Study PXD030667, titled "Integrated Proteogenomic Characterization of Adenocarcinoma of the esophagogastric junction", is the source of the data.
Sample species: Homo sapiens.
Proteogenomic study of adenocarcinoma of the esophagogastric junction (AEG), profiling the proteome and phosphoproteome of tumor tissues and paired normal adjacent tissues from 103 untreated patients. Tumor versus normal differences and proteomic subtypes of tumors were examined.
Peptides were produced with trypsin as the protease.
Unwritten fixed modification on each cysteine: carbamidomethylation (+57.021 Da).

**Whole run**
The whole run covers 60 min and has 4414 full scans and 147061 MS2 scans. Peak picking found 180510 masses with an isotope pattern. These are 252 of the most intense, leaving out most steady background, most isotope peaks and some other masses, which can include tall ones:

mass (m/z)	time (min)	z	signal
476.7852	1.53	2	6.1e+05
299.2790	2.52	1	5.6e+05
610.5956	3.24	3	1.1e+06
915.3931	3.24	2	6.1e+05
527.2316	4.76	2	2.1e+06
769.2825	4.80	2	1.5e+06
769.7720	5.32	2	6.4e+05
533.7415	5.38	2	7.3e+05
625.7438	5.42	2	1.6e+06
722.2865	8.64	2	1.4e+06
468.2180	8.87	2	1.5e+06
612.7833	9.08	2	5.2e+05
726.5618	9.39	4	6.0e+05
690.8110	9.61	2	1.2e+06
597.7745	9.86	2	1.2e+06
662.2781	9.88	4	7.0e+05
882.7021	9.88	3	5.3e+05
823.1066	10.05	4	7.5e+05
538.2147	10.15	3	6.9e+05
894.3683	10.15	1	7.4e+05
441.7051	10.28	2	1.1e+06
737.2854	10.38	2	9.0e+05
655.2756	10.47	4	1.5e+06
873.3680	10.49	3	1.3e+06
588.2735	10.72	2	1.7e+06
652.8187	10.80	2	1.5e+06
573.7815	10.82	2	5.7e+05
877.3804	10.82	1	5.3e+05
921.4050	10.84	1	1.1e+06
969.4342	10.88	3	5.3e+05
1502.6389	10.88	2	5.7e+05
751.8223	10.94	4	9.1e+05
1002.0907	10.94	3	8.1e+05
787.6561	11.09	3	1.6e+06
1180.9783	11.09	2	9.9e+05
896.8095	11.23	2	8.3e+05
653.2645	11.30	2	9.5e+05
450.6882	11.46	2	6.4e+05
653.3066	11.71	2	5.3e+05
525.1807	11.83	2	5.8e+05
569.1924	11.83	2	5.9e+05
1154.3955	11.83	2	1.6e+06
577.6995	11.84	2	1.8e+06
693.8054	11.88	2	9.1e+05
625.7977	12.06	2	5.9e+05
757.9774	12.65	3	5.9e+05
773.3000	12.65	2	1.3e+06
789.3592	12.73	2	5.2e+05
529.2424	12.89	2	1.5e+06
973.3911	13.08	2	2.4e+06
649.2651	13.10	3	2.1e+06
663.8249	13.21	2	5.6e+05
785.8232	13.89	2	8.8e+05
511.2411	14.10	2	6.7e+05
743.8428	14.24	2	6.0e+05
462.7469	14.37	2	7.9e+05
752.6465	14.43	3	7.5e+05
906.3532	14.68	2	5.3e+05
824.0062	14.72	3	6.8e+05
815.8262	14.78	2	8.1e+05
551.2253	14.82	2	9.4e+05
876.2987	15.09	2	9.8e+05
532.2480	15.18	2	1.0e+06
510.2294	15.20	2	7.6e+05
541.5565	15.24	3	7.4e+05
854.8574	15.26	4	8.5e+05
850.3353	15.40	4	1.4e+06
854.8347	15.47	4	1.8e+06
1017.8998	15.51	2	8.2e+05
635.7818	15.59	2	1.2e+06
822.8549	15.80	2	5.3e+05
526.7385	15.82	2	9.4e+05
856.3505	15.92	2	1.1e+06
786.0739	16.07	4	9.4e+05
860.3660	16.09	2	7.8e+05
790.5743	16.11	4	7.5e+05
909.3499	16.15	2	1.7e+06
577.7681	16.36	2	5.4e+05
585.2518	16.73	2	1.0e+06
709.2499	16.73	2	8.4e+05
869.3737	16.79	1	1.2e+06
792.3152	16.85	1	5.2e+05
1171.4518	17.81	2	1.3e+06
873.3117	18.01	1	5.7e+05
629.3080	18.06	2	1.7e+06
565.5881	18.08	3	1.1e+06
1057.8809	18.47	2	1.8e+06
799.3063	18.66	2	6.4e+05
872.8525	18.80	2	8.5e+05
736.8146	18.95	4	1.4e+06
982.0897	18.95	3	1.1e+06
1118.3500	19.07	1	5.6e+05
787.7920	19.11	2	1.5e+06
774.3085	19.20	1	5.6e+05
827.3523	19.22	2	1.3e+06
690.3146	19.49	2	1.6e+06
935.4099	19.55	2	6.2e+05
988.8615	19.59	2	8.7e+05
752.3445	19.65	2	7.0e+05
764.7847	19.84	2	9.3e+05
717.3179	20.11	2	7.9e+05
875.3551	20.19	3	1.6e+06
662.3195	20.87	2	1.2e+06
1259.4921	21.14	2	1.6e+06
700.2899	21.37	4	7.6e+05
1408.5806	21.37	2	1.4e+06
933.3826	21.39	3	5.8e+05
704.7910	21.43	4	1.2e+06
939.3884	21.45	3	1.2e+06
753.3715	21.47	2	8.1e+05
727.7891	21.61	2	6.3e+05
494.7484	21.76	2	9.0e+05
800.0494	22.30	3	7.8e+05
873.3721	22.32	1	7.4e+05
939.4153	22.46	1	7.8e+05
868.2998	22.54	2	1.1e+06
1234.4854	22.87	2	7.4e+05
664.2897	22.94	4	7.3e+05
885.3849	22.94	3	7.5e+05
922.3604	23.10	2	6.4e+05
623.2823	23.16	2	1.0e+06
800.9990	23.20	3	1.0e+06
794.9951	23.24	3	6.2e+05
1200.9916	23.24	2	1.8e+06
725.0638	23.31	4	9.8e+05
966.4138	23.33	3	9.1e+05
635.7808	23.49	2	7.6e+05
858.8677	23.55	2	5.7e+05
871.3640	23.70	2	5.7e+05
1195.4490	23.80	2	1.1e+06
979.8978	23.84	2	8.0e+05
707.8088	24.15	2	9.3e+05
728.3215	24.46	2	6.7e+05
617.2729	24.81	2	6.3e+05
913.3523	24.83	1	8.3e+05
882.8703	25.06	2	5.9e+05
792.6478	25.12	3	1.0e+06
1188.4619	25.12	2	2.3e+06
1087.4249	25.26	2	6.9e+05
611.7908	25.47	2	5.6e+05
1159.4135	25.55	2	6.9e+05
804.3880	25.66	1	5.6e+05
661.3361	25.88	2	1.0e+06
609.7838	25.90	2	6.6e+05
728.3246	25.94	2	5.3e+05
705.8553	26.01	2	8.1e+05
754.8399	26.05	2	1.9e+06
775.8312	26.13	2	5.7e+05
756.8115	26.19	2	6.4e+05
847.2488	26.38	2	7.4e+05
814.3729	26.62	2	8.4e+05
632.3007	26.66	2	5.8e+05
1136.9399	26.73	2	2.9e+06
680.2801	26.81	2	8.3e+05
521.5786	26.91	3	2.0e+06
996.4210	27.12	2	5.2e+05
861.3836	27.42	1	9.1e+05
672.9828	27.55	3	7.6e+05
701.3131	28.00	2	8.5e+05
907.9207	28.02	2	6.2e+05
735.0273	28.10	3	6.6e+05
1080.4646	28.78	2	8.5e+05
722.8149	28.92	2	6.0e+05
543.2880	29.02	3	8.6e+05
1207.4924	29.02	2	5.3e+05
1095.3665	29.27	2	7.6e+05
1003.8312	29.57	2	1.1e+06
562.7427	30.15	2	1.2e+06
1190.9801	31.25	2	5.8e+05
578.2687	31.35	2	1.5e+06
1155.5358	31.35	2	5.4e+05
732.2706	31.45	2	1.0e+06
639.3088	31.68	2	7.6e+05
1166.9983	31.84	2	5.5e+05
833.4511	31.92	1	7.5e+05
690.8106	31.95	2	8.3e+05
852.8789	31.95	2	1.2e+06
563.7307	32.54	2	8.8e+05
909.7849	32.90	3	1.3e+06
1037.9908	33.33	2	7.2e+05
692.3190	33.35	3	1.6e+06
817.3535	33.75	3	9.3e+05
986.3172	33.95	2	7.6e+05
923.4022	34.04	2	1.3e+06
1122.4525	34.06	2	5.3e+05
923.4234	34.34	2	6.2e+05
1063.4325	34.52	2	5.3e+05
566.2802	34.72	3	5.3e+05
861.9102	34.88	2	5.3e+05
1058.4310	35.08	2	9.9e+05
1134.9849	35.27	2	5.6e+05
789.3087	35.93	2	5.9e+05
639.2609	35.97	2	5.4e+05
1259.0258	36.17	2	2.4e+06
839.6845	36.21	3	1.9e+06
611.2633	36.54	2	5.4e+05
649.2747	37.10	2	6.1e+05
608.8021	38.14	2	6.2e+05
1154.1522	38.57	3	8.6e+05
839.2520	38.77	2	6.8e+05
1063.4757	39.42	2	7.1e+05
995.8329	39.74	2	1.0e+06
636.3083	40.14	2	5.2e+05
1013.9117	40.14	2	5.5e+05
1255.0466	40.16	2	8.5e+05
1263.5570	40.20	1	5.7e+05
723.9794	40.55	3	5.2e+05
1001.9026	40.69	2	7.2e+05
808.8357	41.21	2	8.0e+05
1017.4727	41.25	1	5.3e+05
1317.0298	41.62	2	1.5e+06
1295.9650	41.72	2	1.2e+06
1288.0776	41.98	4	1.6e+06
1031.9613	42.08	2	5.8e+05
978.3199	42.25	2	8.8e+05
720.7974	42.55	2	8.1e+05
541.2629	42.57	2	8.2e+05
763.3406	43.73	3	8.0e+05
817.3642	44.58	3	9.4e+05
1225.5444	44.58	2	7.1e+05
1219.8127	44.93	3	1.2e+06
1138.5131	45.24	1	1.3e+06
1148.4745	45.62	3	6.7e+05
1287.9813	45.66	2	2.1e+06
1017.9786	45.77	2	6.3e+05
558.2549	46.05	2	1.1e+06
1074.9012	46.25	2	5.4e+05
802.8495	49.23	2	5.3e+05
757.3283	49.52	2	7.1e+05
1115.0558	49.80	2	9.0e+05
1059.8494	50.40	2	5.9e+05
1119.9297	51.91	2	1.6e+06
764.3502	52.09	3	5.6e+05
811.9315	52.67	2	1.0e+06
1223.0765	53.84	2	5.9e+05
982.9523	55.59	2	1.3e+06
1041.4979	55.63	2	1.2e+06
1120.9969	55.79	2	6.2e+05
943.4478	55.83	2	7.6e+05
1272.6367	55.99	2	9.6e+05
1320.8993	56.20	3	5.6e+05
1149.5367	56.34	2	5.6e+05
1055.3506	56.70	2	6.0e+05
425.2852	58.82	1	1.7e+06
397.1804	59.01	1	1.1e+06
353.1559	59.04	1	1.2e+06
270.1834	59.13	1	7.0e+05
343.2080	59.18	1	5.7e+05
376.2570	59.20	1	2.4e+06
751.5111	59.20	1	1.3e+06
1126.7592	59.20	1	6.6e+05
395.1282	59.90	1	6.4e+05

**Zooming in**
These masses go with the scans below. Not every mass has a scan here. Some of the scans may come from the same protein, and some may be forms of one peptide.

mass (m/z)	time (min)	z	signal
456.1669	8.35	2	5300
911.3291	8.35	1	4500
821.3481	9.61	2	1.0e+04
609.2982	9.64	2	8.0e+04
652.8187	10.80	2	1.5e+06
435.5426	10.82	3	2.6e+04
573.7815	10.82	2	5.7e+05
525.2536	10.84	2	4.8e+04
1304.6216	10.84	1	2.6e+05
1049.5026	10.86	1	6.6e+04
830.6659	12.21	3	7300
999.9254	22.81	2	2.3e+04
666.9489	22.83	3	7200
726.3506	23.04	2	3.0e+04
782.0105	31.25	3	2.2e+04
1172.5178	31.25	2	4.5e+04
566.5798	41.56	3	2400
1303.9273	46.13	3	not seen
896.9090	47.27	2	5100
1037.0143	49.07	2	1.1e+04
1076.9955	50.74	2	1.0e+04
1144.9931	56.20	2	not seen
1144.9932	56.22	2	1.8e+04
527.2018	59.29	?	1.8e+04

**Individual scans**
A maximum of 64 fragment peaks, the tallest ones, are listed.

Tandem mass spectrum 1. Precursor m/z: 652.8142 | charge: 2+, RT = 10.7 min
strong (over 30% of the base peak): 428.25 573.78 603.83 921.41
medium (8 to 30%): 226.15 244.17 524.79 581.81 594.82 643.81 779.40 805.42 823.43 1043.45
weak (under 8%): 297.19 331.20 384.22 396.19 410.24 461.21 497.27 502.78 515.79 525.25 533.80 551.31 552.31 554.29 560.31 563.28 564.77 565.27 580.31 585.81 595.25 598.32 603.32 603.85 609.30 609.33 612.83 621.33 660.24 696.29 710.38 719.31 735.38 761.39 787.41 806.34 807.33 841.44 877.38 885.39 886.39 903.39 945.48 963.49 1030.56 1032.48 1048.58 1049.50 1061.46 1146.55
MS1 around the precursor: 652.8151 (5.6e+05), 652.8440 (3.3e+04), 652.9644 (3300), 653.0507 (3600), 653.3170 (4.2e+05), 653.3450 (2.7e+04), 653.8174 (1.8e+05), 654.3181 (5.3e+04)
Top candidate: SAPKPQTS(ph)PSPK
P(correct): 99%
Also possible: n/a
Explained peaks:
226.15: y2-H2O
244.17: y2
297.19: int. APK
331.20: y3
384.22: b4
410.24: y4-H2O
428.25: y4
461.21: y8 2+
497.27: y5-H3PO4
524.79: y10-H3PO4 2+
525.25: y9 2+
552.31: int. PKPQT
560.31: y11-H3PO4 2+
564.77: y10-H2O 2+
565.27: y10-NH3 2+
573.78: y10 2+
595.25: y5
598.32: y6-H3PO4
603.83: p-H3PO4 2+
609.30: y11 2+
609.33: b6
643.81: p-H2O 2+
696.29: y6
710.38: b7
719.31: int. PKPQTS(ph)
779.40: b8-H3PO4
806.34: y7-H2O
807.33: y7-NH3
823.43: y8-H3PO4
877.38: b8
903.39: y8-H2O
921.41: y8
963.49: b10-H3PO4
1032.48: y9-NH3
1043.45: b10-H2O
1048.58: y10-H3PO4
1049.50: y9
1061.46: b10
1146.55: y10

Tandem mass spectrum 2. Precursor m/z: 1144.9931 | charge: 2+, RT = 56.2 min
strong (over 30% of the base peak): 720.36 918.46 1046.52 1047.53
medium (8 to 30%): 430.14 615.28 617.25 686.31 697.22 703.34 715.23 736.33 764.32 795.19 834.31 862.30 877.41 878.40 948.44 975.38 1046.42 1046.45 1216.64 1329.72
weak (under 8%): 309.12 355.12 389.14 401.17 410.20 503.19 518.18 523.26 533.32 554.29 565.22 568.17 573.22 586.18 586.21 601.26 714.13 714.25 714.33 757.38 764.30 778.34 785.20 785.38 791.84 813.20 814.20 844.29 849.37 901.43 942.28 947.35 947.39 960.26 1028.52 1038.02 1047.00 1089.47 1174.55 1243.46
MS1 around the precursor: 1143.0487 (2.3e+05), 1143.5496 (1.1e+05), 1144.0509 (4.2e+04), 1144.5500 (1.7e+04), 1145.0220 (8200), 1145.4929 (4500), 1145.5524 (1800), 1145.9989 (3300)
Top candidate: VYS(ph)S(ph)SEFLAVQPTPTFAER
P(correct): 25%
Also possible: VYS(ph)SS(ph)EFLAVQPTPTFAER - 25%; VYSS(ph)S(ph)EFLAVQPTPTFAER - 15%; VY(ph)SS(ph)SEFLAVQPTPTFAER - 15%
The peaks do not settle the modification site.
Explained peaks (first sequence):
430.14: b3
586.18: b5-H3PO4
703.34: y6-NH3
715.23: b6-H3PO4
720.36: y6
795.19: b6-H2O
813.20: b6
862.30: b7-H3PO4
901.43: y8-NH3
918.46: y8
942.28: b7-H2O
960.26: b7
975.38: b8-H3PO4
1028.52: y9-H2O
1046.42: b9-H3PO4
1046.45: y18-H3PO4 2+
1046.52: y9
1047.53: y9 isotope
1216.64: y11
1243.46: b10
1329.72: y12

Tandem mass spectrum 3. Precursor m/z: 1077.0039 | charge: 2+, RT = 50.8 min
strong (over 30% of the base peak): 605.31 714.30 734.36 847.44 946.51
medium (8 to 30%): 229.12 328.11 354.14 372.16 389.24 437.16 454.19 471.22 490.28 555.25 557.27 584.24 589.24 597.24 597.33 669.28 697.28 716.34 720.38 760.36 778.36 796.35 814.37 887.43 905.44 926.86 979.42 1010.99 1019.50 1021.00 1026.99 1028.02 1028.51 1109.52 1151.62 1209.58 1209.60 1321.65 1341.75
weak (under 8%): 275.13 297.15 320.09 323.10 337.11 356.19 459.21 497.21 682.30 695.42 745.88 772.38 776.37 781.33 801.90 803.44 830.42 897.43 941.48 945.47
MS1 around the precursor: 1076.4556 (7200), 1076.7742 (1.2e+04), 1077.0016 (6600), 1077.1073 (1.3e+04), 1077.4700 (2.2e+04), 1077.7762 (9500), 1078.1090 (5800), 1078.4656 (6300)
Top candidate: VENQENVS(ph)NLVIEDTELK
P(correct): 99%
Also possible: n/a
Explained peaks:
229.12: b2
389.24: y3
454.19: b4-NH3
471.22: b4
490.28: y4
605.31: y5
697.28: b6-NH3
714.30: b6
716.34: y6-H2O
734.36: y6
796.35: b7-NH3
830.42: y7-NH3
847.44: y7
946.51: y8
1028.02: p-H3PO4 2+
1109.52: b10-H3PO4

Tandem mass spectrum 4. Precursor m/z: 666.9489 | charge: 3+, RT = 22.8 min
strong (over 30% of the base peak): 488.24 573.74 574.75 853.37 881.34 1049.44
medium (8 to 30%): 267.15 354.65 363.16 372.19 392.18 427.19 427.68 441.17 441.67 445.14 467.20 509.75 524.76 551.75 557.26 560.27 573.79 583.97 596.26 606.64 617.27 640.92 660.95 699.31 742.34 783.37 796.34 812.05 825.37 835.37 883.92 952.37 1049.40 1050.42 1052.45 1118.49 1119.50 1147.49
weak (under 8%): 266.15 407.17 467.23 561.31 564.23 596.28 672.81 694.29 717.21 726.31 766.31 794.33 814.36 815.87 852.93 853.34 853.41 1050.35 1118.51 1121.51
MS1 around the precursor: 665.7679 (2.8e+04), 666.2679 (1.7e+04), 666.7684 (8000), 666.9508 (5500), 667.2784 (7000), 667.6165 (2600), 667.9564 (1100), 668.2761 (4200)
Top candidate: SHLEEEQPPAPES(ph)PESR
P(correct): 99%
Also possible: n/a
Explained peaks:
363.16: b6 2+
392.18: y7-H3PO4 2+
427.19: b7 2+
441.17: y7 2+
467.20: b8-NH3 2+
467.23: b4
488.24: y4
524.76: y10-H3PO4 2+
557.26: y5-H3PO4
573.74: y10 2+
596.26: b5
660.95: p-H2O 3+
672.81: b12 2+
783.37: y7-H3PO4
825.37: a7
835.37: b7-H2O
853.37: b7
881.34: y7
952.37: y8
1049.44: y9
1118.51: b10

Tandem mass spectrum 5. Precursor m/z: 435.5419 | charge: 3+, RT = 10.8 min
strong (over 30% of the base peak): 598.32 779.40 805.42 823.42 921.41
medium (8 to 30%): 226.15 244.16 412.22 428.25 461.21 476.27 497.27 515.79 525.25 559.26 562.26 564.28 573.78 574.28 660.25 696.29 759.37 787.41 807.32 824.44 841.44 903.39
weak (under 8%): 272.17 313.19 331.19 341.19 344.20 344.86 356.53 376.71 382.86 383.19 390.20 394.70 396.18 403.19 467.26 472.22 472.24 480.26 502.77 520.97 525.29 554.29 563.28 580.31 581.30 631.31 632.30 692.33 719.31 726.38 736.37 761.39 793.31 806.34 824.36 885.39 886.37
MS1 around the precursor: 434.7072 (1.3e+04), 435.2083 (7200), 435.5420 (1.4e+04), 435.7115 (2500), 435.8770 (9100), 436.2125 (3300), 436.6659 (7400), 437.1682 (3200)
The same neutral mass as scan 1, at another charge and at about the same time. The peaks in common include that scan's y2, y3, y4, y6, y8, y8 2+, y9 2+ and y10 2+.
Top candidate: SAPKPQTS(ph)PSPK
P(correct): 90%
Also possible: SAPKPQT(ph)SPSPK - 5%
The peaks do not settle the modification site.
Explained peaks (first sequence):
244.16: y2
313.19: y3-H2O
331.19: y3
390.20: b8-H3PO4 2+
412.22: y8-H3PO4 2+
428.25: y4
461.21: y8 2+
476.27: y9-H3PO4 2+
497.27: y5-H3PO4
525.25: y9 2+
573.78: y10 2+
574.28: y10 2+ isotope
598.32: y6-H3PO4
696.29: y6
719.31: int. PKPQTS(ph)
726.38: y7-H3PO4
779.40: b8-H3PO4
806.34: y7-H2O
807.32: y7-NH3
823.42: y8-H3PO4
824.36: y7
903.39: y8-H2O
921.41: y8

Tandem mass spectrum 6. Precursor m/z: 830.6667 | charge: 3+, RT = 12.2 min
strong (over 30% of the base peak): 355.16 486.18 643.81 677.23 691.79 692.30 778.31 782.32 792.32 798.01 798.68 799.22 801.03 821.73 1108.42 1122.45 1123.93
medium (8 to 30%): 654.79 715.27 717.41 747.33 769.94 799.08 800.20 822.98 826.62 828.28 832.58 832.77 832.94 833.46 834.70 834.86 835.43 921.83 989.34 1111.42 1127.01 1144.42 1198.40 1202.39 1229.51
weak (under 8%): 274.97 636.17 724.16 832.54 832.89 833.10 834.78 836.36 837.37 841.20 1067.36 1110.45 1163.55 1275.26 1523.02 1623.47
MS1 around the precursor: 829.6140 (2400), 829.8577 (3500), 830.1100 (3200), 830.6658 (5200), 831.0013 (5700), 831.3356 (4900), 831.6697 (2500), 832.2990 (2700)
Top candidate: none found

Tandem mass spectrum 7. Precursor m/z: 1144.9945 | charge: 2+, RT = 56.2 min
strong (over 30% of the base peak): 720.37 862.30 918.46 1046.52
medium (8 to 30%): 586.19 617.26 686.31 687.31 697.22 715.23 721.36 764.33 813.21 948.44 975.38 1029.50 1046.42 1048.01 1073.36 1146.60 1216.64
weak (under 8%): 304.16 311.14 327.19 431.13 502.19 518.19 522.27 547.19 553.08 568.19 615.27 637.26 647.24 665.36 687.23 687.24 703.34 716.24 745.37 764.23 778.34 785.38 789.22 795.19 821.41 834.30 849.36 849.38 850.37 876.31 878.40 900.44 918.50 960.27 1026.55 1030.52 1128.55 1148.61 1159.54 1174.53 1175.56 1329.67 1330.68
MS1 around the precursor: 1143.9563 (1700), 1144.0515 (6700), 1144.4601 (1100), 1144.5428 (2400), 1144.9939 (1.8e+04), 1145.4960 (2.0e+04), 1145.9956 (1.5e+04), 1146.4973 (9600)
Top candidate: VYSS(ph)S(ph)EFLAVQPTPTFAER
P(correct): 40%
Also possible: VYS(ph)SS(ph)EFLAVQPTPTFAER - 25%; VYS(ph)S(ph)SEFLAVQPTPTFAER - 20%; VY(ph)SSS(ph)EFLAVQPTPTFAER - 5%
The peaks do not settle the modification site.
Explained peaks (first sequence):
304.16: y2
522.27: y4
586.19: b5-H3PO4
665.36: y12 2+
703.34: y6-NH3
715.23: b6-H3PO4
720.37: y6
795.19: b6-H2O
813.21: b6
821.41: y7
862.30: b7-H3PO4
878.40: y15-NH3 2+
918.46: y8
960.27: b7
975.38: b8-H3PO4
1029.50: y9-NH3
1046.42: b9-H3PO4
1046.52: y9
1073.36: b8
1128.55: y10-NH3
1216.64: y11

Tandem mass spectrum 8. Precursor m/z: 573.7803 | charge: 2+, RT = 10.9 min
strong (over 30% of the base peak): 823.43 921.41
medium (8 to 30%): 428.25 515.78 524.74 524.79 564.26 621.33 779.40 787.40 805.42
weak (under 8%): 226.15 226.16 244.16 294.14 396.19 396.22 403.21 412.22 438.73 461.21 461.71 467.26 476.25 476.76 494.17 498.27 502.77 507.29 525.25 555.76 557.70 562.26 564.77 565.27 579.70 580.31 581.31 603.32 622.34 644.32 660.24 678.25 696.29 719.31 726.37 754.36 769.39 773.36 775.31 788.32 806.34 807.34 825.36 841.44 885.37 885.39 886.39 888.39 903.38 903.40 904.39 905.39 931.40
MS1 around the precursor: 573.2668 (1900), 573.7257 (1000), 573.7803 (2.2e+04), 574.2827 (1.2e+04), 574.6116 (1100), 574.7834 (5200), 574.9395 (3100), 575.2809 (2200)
Relative to scan 5, this peptide measures about 158.06 Da lighter. The two peak together, so the shorter may have broken off the longer in the ion source. Shared peaks include that scan's y2, y4, y6, y8, y8 2+ and y9 2+.
Top candidate: PKPQTS(ph)PSPK
P(correct): 90%
Also possible: PKPQT(ph)SPSPK - 5%
The peaks do not settle the modification site.
Explained peaks (first sequence):
226.16: b2
244.16: y2
403.21: b8-H3PO4 2+
412.22: y8-H3PO4 2+
428.25: y4
461.21: y8 2+
494.17: int. PQTS(ph)
524.79: p-H3PO4 2+
525.25: y9 2+
564.77: p-H2O 2+
565.27: p-NH3 2+
621.33: b6-H3PO4
696.29: y6
719.31: b6
726.37: y7-H3PO4
805.42: b8-H3PO4
806.34: y7-H2O
807.34: y7-NH3
823.43: y8-H3PO4
885.39: b8-H2O
886.39: b8-H2O isotope
903.40: b8
904.39: y8-NH3
921.41: y8

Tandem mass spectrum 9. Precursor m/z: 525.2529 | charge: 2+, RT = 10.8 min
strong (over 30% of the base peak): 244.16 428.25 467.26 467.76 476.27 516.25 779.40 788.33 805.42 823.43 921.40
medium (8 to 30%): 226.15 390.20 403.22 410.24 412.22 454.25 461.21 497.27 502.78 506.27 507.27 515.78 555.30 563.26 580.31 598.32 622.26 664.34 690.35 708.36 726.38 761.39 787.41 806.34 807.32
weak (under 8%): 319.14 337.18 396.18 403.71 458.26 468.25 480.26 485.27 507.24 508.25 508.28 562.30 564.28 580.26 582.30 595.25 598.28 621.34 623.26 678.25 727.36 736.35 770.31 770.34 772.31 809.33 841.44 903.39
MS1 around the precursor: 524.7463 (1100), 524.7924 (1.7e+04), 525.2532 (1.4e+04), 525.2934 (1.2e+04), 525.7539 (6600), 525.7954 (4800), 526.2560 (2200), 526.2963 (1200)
Relative to scan 8, this peptide measures about 97.05 Da lighter. The two peak together, so the shorter may have broken off the longer in the ion source. Shared peaks include scan 8's y2, y4, y8 and y8 2+. Moved by the same mass: scan 8's b8 to 806.34 (b7 here).
Top candidate: KPQTS(ph)PSPK
P(correct): 98%
Also possible: n/a
Explained peaks:
226.15: b2
244.16: y2
403.22: b8-H3PO4 2+
410.24: y4-H2O
412.22: y8-H3PO4 2+
428.25: y4
461.21: y8 2+
476.27: p-H3PO4 2+
497.27: y5-H3PO4
516.25: p-H2O 2+
595.25: y5
598.32: y6-H3PO4
621.34: b6-H3PO4
678.25: int. PQTS(ph)PS
708.36: b7-H3PO4
726.38: y7-H3PO4
788.33: b7-H2O
805.42: b8-H3PO4
806.34: b7
807.32: y7-NH3
823.43: y8-H3PO4
903.39: b8
921.40: y8

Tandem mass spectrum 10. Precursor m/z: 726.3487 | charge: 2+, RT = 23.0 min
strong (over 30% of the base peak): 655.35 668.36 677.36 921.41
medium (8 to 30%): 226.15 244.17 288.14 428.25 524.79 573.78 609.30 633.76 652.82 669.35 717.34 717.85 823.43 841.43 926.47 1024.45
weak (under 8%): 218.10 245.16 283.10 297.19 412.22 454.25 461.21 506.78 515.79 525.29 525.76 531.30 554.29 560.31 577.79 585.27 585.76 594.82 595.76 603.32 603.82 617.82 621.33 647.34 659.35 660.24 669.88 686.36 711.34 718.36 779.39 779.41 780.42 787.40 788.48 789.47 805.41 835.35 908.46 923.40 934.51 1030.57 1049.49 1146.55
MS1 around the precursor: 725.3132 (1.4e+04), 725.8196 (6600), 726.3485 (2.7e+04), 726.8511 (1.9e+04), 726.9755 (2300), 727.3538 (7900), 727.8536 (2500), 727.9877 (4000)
Relative to scan 1, this peptide measures about 147.07 Da heavier. The peaks in common include scan 1's y2, y4, y8, y8 2+, y9, y10, y10 2+ and y11 2+. Moved by the same mass: that scan's b4 to 531.30 (b5 here), b8 to 1024.45 (b9 here).
Top candidate: FSAPKPQTS(ph)PSPK
P(correct): 90%
Also possible: FSAPKPQT(ph)SPSPK - 10%
The peaks do not settle the modification site.
Explained peaks (first sequence):
226.15: y2-H2O
244.17: y2
288.14: b3-H2O
297.19: int. APK
412.22: y8-H3PO4 2+
428.25: y4
461.21: y8 2+
524.79: y10-H3PO4 2+
531.30: b5
560.31: y11-H3PO4 2+
573.78: y10 2+
595.76: b11-H2O 2+
603.82: y12-H3PO4 2+
609.30: y11 2+
652.82: y12 2+
677.36: p-H3PO4 2+
717.34: p-H2O 2+
717.85: p-NH3 2+
823.43: y8-H3PO4
921.41: y8
926.47: b9-H3PO4
1024.45: b9
1049.49: y9
1146.55: y10

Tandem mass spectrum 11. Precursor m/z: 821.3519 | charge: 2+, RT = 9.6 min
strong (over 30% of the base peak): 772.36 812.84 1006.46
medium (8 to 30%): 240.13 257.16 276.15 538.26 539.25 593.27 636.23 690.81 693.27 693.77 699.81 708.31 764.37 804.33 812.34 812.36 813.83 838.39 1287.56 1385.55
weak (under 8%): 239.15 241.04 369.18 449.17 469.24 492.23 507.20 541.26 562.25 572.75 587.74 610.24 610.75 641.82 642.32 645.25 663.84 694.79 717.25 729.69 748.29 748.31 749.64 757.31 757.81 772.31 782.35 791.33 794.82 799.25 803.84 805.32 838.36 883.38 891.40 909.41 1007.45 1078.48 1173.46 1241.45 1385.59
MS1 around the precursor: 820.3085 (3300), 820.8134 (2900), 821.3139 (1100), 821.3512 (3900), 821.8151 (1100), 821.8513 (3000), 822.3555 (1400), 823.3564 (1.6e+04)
Top candidate: KQPDS(ph)PAGSTTSEEK
P(correct): 99%
Also possible: n/a
Explained peaks:
239.15: b2-H2O
240.13: b2-NH3
257.16: b2
276.15: y2
469.24: b4
492.23: y4
538.26: b5-H3PO4
593.27: y5
610.75: b12-NH3 2+
636.23: b5
693.27: y13 2+
693.77: y13 2+ isotope
708.31: y14-H3PO4 2+
748.31: b14 2+
757.31: y14 2+
757.81: y14 2+ isotope
772.36: p-H3PO4 2+
804.33: b7
812.36: p-H2O 2+
812.84: p-NH3 2+
838.39: y8
891.40: y9-H2O
909.41: y9
1006.46: y10
1173.46: y11
1287.56: y13-H3PO4
1385.55: y13

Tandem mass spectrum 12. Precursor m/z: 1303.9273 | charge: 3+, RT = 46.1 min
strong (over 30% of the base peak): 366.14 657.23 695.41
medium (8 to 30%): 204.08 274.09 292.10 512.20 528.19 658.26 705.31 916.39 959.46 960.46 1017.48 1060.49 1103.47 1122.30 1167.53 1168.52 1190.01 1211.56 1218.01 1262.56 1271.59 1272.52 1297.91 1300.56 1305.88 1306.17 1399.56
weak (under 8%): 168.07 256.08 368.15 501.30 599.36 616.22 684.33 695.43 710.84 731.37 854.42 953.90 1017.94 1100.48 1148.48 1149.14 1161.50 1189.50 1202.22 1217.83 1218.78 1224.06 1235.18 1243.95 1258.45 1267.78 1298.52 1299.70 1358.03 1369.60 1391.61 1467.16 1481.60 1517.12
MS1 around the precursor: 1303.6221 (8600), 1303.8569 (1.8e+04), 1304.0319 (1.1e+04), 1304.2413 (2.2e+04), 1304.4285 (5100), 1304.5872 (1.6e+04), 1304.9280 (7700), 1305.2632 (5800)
Top candidate: YDTPIDKPSDSLSIGN(deam)GDNSQQISNSDTPS(ph)PPPGLSK
P(correct): 55%
Also possible: YDTPIDKPSDSLSIGNGDN(deam)SQQISNSDTPS(ph)PPPGLSK - 15%; YDTPIDKPSDSLSIGNGDNSQQISNSDTPS(ph)PPPGLSK via the M+1 peak - 5%
Deamidation and a 13C precursor both add about 1 Da.
Explained peaks (first sequence):
501.30: y5
695.41: y7
705.31: b6
959.46: y9
960.46: y18 2+
1017.48: b9
1060.49: y10
1103.47: b21 2+
1167.53: b22 2+
1189.50: y23 2+
1224.06: b23 2+
1262.56: y12
1297.91: p-H2O 3+
1467.16: b28-H2O 2+

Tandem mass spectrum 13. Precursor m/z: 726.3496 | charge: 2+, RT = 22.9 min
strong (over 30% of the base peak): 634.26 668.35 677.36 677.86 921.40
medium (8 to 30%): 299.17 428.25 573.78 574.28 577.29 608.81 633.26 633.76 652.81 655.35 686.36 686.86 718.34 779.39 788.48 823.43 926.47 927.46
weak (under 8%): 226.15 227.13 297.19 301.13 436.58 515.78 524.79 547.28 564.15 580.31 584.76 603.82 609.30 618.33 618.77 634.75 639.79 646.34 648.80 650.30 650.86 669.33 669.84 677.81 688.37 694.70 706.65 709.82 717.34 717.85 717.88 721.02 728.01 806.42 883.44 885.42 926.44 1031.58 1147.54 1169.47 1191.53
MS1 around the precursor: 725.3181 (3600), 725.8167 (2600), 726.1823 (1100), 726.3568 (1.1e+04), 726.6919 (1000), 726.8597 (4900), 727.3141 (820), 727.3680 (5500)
Same precursor as scan 10 and at about the same time. The peaks in common include scan 10's y4, y8, y10 2+, y11 2+ and y12 2+.
Top candidate: FSAPKPQTS(ph)PSPK
P(correct): 80%
Also possible: FSAPKPQT(ph)SPSPK - 10%
The peaks do not settle the modification site.
Explained peaks (first sequence):
226.15: y2-H2O
297.19: int. APK
428.25: y4
524.79: y10-H3PO4 2+
573.78: y10 2+
574.28: y10 2+ isotope
609.30: y11 2+
652.81: y12 2+
677.36: p-H3PO4 2+
677.86: p-H3PO4 2+ isotope
717.34: p-H2O 2+
823.43: y8-H3PO4
921.40: y8
926.47: b9-H3PO4

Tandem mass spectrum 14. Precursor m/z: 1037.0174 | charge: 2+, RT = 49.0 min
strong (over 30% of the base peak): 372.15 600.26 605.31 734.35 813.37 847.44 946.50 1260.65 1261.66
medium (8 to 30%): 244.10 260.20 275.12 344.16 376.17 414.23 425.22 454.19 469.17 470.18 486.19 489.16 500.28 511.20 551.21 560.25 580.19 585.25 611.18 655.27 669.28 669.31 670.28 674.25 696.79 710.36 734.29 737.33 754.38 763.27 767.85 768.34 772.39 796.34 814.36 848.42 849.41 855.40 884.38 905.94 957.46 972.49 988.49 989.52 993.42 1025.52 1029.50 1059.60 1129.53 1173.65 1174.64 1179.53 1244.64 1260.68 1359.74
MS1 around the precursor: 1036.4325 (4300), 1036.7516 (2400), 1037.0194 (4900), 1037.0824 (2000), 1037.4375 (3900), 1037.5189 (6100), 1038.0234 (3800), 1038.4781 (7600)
Compared with scan 3, the neutral mass is about 79.97 Da lighter. Recurring here: scan 3's y5, y6, y7 and y8.
Top candidate: VENQENVSNLVIEDTELK
P(correct): 99%
Also possible: n/a
Explained peaks:
260.20: y2
372.15: int. ENQ
414.23: int. VSNL
454.19: b4-NH3
486.19: int. NQEN
600.26: b5
605.31: y5
734.35: y6
796.34: b7-NH3
813.37: b7
847.44: y7
946.50: y8
1059.60: y9
1173.65: y10
1260.68: y11
1359.74: y12

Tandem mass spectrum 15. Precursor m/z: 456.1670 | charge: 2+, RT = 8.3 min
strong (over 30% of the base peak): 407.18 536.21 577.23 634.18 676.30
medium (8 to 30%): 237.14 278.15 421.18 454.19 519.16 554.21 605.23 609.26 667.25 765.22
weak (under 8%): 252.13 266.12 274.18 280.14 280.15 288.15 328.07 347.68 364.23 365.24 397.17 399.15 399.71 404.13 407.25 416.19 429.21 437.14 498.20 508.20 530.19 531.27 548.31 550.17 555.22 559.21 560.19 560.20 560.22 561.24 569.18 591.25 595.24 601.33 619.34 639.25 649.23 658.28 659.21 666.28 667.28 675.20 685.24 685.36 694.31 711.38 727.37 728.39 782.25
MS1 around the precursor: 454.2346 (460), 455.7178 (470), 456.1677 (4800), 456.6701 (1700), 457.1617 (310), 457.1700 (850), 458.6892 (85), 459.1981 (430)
Top candidate: HVS(ph)DDMK
P(correct): 99%
Also possible: n/a
Explained peaks:
237.14: b2
278.15: y2
404.13: b3
407.18: p-H3PO4 2+
421.18: b4-H3PO4
508.20: y4
519.16: b4
536.21: b5-H3PO4
577.23: y5-H3PO4
634.18: b5
667.25: b6-H3PO4
675.20: y5
676.30: y6-H3PO4
765.22: b6

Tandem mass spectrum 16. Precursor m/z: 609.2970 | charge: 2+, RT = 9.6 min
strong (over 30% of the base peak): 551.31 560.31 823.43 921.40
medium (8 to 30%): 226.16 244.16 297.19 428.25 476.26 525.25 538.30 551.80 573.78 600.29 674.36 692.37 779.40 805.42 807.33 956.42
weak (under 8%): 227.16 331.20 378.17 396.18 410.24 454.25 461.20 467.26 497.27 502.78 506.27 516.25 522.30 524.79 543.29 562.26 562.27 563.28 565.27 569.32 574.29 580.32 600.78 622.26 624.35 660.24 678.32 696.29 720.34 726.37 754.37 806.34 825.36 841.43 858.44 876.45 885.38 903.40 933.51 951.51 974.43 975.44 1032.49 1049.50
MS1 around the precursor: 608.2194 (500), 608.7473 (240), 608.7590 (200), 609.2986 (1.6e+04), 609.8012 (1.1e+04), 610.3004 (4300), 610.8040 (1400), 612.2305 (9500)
Against scan 8, the neutral mass is about 71.03 Da heavier. The peaks in common include that scan's y2, y4, y6, y8, y8 2+ and y9 2+. Moved by the same mass: that scan's b2 to 297.19 (b3 here), b8 to 974.43 (b9 here).
Top candidate: APKPQTS(ph)PSPK
P(correct): 90%
Also possible: APKPQT(ph)SPSPK - 5%
The peaks do not settle the modification site.
Explained peaks (first sequence):
244.16: y2
297.19: b3
331.20: y3
410.24: y4-H2O
428.25: y4
461.20: y8 2+
476.26: y9-H3PO4 2+
497.27: y5-H3PO4
516.25: y9-H2O 2+
522.30: b5
524.79: y10-H3PO4 2+
525.25: y9 2+
560.31: p-H3PO4 2+
573.78: y10 2+
600.29: p-H2O 2+
600.78: p-NH3 2+
692.37: b7-H3PO4
696.29: y6
726.37: y7-H3PO4
806.34: y7-H2O
823.43: y8-H3PO4
876.45: b9-H3PO4
903.40: y8-H2O
921.40: y8
951.51: y9-H3PO4
956.42: b9-H2O
974.43: b9
1049.50: y9

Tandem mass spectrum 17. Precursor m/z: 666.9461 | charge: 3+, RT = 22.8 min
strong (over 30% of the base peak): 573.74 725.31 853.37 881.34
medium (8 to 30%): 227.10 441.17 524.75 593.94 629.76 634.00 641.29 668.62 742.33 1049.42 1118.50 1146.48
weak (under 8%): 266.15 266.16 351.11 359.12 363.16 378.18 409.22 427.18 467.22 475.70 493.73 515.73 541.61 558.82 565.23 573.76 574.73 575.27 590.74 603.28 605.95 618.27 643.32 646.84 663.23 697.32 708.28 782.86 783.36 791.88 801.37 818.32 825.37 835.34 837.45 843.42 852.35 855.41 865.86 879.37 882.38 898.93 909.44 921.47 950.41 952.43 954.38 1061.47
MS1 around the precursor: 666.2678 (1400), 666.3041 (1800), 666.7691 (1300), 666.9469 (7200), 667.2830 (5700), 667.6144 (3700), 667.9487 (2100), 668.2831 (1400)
The same precursor as scan 4 and at about the same time. Shared peaks include that scan's b6 2+, b7, b7 2+, b10, y7, y7 2+, y9 and y10 2+.
Top candidate: SHLEEEQPPAPES(ph)PESR
P(correct): 80%
Also possible: SHLEEEQPPAPESPES(ph)R - 5%
The peaks do not settle the modification site.
Explained peaks (first sequence):
227.10: int. PE
266.15: int. PPA
363.16: b6 2+
427.18: b7 2+
441.17: y7 2+
467.22: b4
515.73: b9-NH3 2+
524.75: y10-H3PO4 2+
565.23: y10-NH3 2+
573.74: y10 2+
725.31: b6
783.36: y7-H3PO4
825.37: a7
853.37: b7
879.37: y15-NH3 2+
881.34: y7
950.41: b8
1049.42: y9
1118.50: b10
1146.48: y10

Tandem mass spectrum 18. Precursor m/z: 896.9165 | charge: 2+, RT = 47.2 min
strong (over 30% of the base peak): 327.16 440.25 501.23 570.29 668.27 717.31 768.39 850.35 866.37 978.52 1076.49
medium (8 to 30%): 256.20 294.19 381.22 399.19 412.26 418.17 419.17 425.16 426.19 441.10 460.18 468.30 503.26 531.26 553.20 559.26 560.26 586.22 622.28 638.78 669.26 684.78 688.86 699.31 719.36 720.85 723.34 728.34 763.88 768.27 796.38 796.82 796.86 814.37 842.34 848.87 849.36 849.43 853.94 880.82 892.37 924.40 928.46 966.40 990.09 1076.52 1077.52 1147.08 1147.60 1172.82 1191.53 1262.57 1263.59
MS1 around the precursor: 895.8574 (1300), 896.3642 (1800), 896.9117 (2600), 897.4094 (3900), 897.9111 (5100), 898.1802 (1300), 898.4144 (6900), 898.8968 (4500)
Top candidate: SAVCIADPLPTPS(ph)QEK
P(correct): 95%
Also possible: n/a
Explained peaks:
418.17: b4
503.26: a5
531.26: b5
553.20: y4-H2O
570.29: y5-H3PO4
668.27: y5
699.31: b7-H2O
717.31: b7
719.36: y13-H3PO4 2+
768.39: y7-H3PO4
814.37: b8
849.36: y7-NH3
866.37: y7
978.52: y9-H3PO4
1076.49: y9
1191.53: y10
1262.57: y11

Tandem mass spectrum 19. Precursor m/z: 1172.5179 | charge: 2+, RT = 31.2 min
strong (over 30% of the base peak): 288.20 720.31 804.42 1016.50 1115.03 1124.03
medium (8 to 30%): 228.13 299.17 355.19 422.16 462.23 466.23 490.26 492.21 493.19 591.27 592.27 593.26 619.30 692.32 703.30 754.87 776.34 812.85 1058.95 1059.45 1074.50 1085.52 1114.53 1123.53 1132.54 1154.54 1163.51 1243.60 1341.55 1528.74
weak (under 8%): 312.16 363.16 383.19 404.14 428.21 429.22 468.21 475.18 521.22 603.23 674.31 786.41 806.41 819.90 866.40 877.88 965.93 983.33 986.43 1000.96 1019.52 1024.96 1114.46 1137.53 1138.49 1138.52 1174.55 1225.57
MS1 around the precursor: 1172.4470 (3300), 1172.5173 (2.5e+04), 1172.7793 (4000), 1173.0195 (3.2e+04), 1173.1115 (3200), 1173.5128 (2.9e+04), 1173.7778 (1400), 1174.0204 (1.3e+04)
Top candidate: VQAYEEPSVAS(ph)SPN(deam)GKESDLR
P(correct): 90%
Also possible: n/a
Explained peaks:
228.13: b2
288.20: y2
299.17: b3
363.16: int. QAY
404.14: int. YEE-H2O
422.16: int. YEE
462.23: b4
490.26: y4
492.21: int. QAYE
591.27: b5
619.30: y5
692.32: a6
720.31: b6
786.41: y7-H2O
804.42: y7
812.85: y15 2+
986.43: b9-NH3
1016.50: y9
1058.95: y19 2+
1059.45: y19 2+ isotope
1074.50: b10
1085.52: y10-H2O
1114.46: y20-NH3 2+
1123.53: p-H3PO4 2+
1124.03: p-H3PO4 2+ isotope
1163.51: p-H2O 2+
1243.60: y12-H3PO4
1341.55: y12

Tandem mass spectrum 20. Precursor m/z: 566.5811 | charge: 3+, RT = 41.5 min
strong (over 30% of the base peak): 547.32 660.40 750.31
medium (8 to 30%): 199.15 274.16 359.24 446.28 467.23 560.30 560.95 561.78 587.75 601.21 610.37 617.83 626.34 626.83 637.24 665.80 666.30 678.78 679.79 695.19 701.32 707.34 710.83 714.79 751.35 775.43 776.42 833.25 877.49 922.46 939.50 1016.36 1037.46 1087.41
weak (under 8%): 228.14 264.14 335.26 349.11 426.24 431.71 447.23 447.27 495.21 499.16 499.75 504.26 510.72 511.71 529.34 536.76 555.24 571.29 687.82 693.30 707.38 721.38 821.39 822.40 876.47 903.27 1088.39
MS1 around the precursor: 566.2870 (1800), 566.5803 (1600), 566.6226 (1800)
Top candidate: unknown

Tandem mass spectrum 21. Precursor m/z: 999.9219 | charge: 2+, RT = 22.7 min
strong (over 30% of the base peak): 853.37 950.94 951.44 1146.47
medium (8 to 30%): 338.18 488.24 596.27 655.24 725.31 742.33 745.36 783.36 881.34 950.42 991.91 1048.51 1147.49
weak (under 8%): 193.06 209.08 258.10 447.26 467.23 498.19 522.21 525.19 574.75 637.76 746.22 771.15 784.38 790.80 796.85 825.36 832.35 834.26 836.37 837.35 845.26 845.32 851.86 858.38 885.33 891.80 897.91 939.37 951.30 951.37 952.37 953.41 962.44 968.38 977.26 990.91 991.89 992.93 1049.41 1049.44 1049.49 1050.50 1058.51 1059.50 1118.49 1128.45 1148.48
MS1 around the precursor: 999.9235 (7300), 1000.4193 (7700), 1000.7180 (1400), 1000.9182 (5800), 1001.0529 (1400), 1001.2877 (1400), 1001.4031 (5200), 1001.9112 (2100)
The same neutral mass as scan 4, in a different charge state and at about the same time. The peaks in common include that scan's b4, b5, b7, y4, y7, y8 and y9.
Top candidate: SHLEEEQPPAPES(ph)PESR
P(correct): 98%
Also possible: n/a
Explained peaks:
338.18: b3
467.23: b4
488.24: y4
596.27: b5
637.76: y11 2+
655.24: y5
725.31: b6
783.36: y7-H3PO4
853.37: b7
881.34: y7
950.42: b8
950.94: p-H3PO4 2+
951.44: y9-H3PO4
952.37: y8
990.91: p-H2O 2+
1048.51: y10-H3PO4
1049.44: y9
1146.47: y10

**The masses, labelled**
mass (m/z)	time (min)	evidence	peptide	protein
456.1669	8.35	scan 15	HVS(ph)DDMK	CAP1
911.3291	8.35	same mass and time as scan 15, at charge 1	HVS(ph)DDMK	CAP1
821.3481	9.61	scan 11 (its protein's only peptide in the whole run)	KQPDS(ph)PAGSTTSEEK	TSHZ1 (rests on one peptide)
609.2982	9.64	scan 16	APKPQTS(ph)PSPK (site uncertain)	CAP1
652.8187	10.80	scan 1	SAPKPQTS(ph)PSPK	CAP1
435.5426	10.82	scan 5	SAPKPQTS(ph)PSPK (site uncertain)	CAP1
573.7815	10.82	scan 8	PKPQTS(ph)PSPK (site uncertain)	CAP1
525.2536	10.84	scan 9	KPQTS(ph)PSPK	CAP1
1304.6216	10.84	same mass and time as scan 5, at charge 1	SAPKPQTS(ph)PSPK (site uncertain)	CAP1
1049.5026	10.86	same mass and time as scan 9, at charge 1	KPQTS(ph)PSPK	CAP1
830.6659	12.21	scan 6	unknown	-
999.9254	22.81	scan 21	SHLEEEQPPAPES(ph)PESR	MAST3
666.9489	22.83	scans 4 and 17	SHLEEEQPPAPES(ph)PESR	MAST3
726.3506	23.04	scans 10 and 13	FSAPKPQTS(ph)PSPK (site uncertain)	CAP1
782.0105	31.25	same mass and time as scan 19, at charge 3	VQAYEEPSVAS(ph)SPN(deam)GKESDLR	POP1
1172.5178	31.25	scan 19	VQAYEEPSVAS(ph)SPN(deam)GKESDLR	POP1
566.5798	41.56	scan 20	unknown	-
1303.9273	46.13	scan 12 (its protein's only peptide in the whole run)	YDTPIDKPSDSLSIGN(deam)GDNSQQISNSDTPS(ph)PPPGLSK (uncertain)	CNOT4, if the peptide is right (rests on one peptide)
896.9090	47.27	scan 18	SAVCIADPLPTPS(ph)QEK	POP1
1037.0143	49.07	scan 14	VENQENVSNLVIEDTELK	CAP1
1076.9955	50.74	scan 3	VENQENVS(ph)NLVIEDTELK	CAP1
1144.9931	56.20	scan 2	VYS(ph)S(ph)SEFLAVQPTPTFAER (site uncertain)	MAST3
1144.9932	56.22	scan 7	VYSS(ph)S(ph)EFLAVQPTPTFAER (site uncertain)	MAST3
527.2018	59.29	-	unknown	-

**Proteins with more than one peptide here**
- Scans 1, 3, 5, 8, 9, 10, 13, 14, 15 and 16: 7 peptides of Adenylyl cyclase-associated protein 1 (CAP1, Q01518). These scans cover residues 273-279, 300-312 and 331-348 of its 475 residues.
- Scans 2, 4, 7, 17 and 21: 2 peptides of Microtubule-associated serine/threonine-protein kinase 3 (MAST3, O60307). These scans cover residues 336-352 and 707-725 of its 1309 residues.
- Scans 18 and 19: 2 peptides of Ribonucleases P/MRP protein subunit POP1 (POP1, Q99575). These scans cover residues 355-370 and 719-739 of its 1024 residues.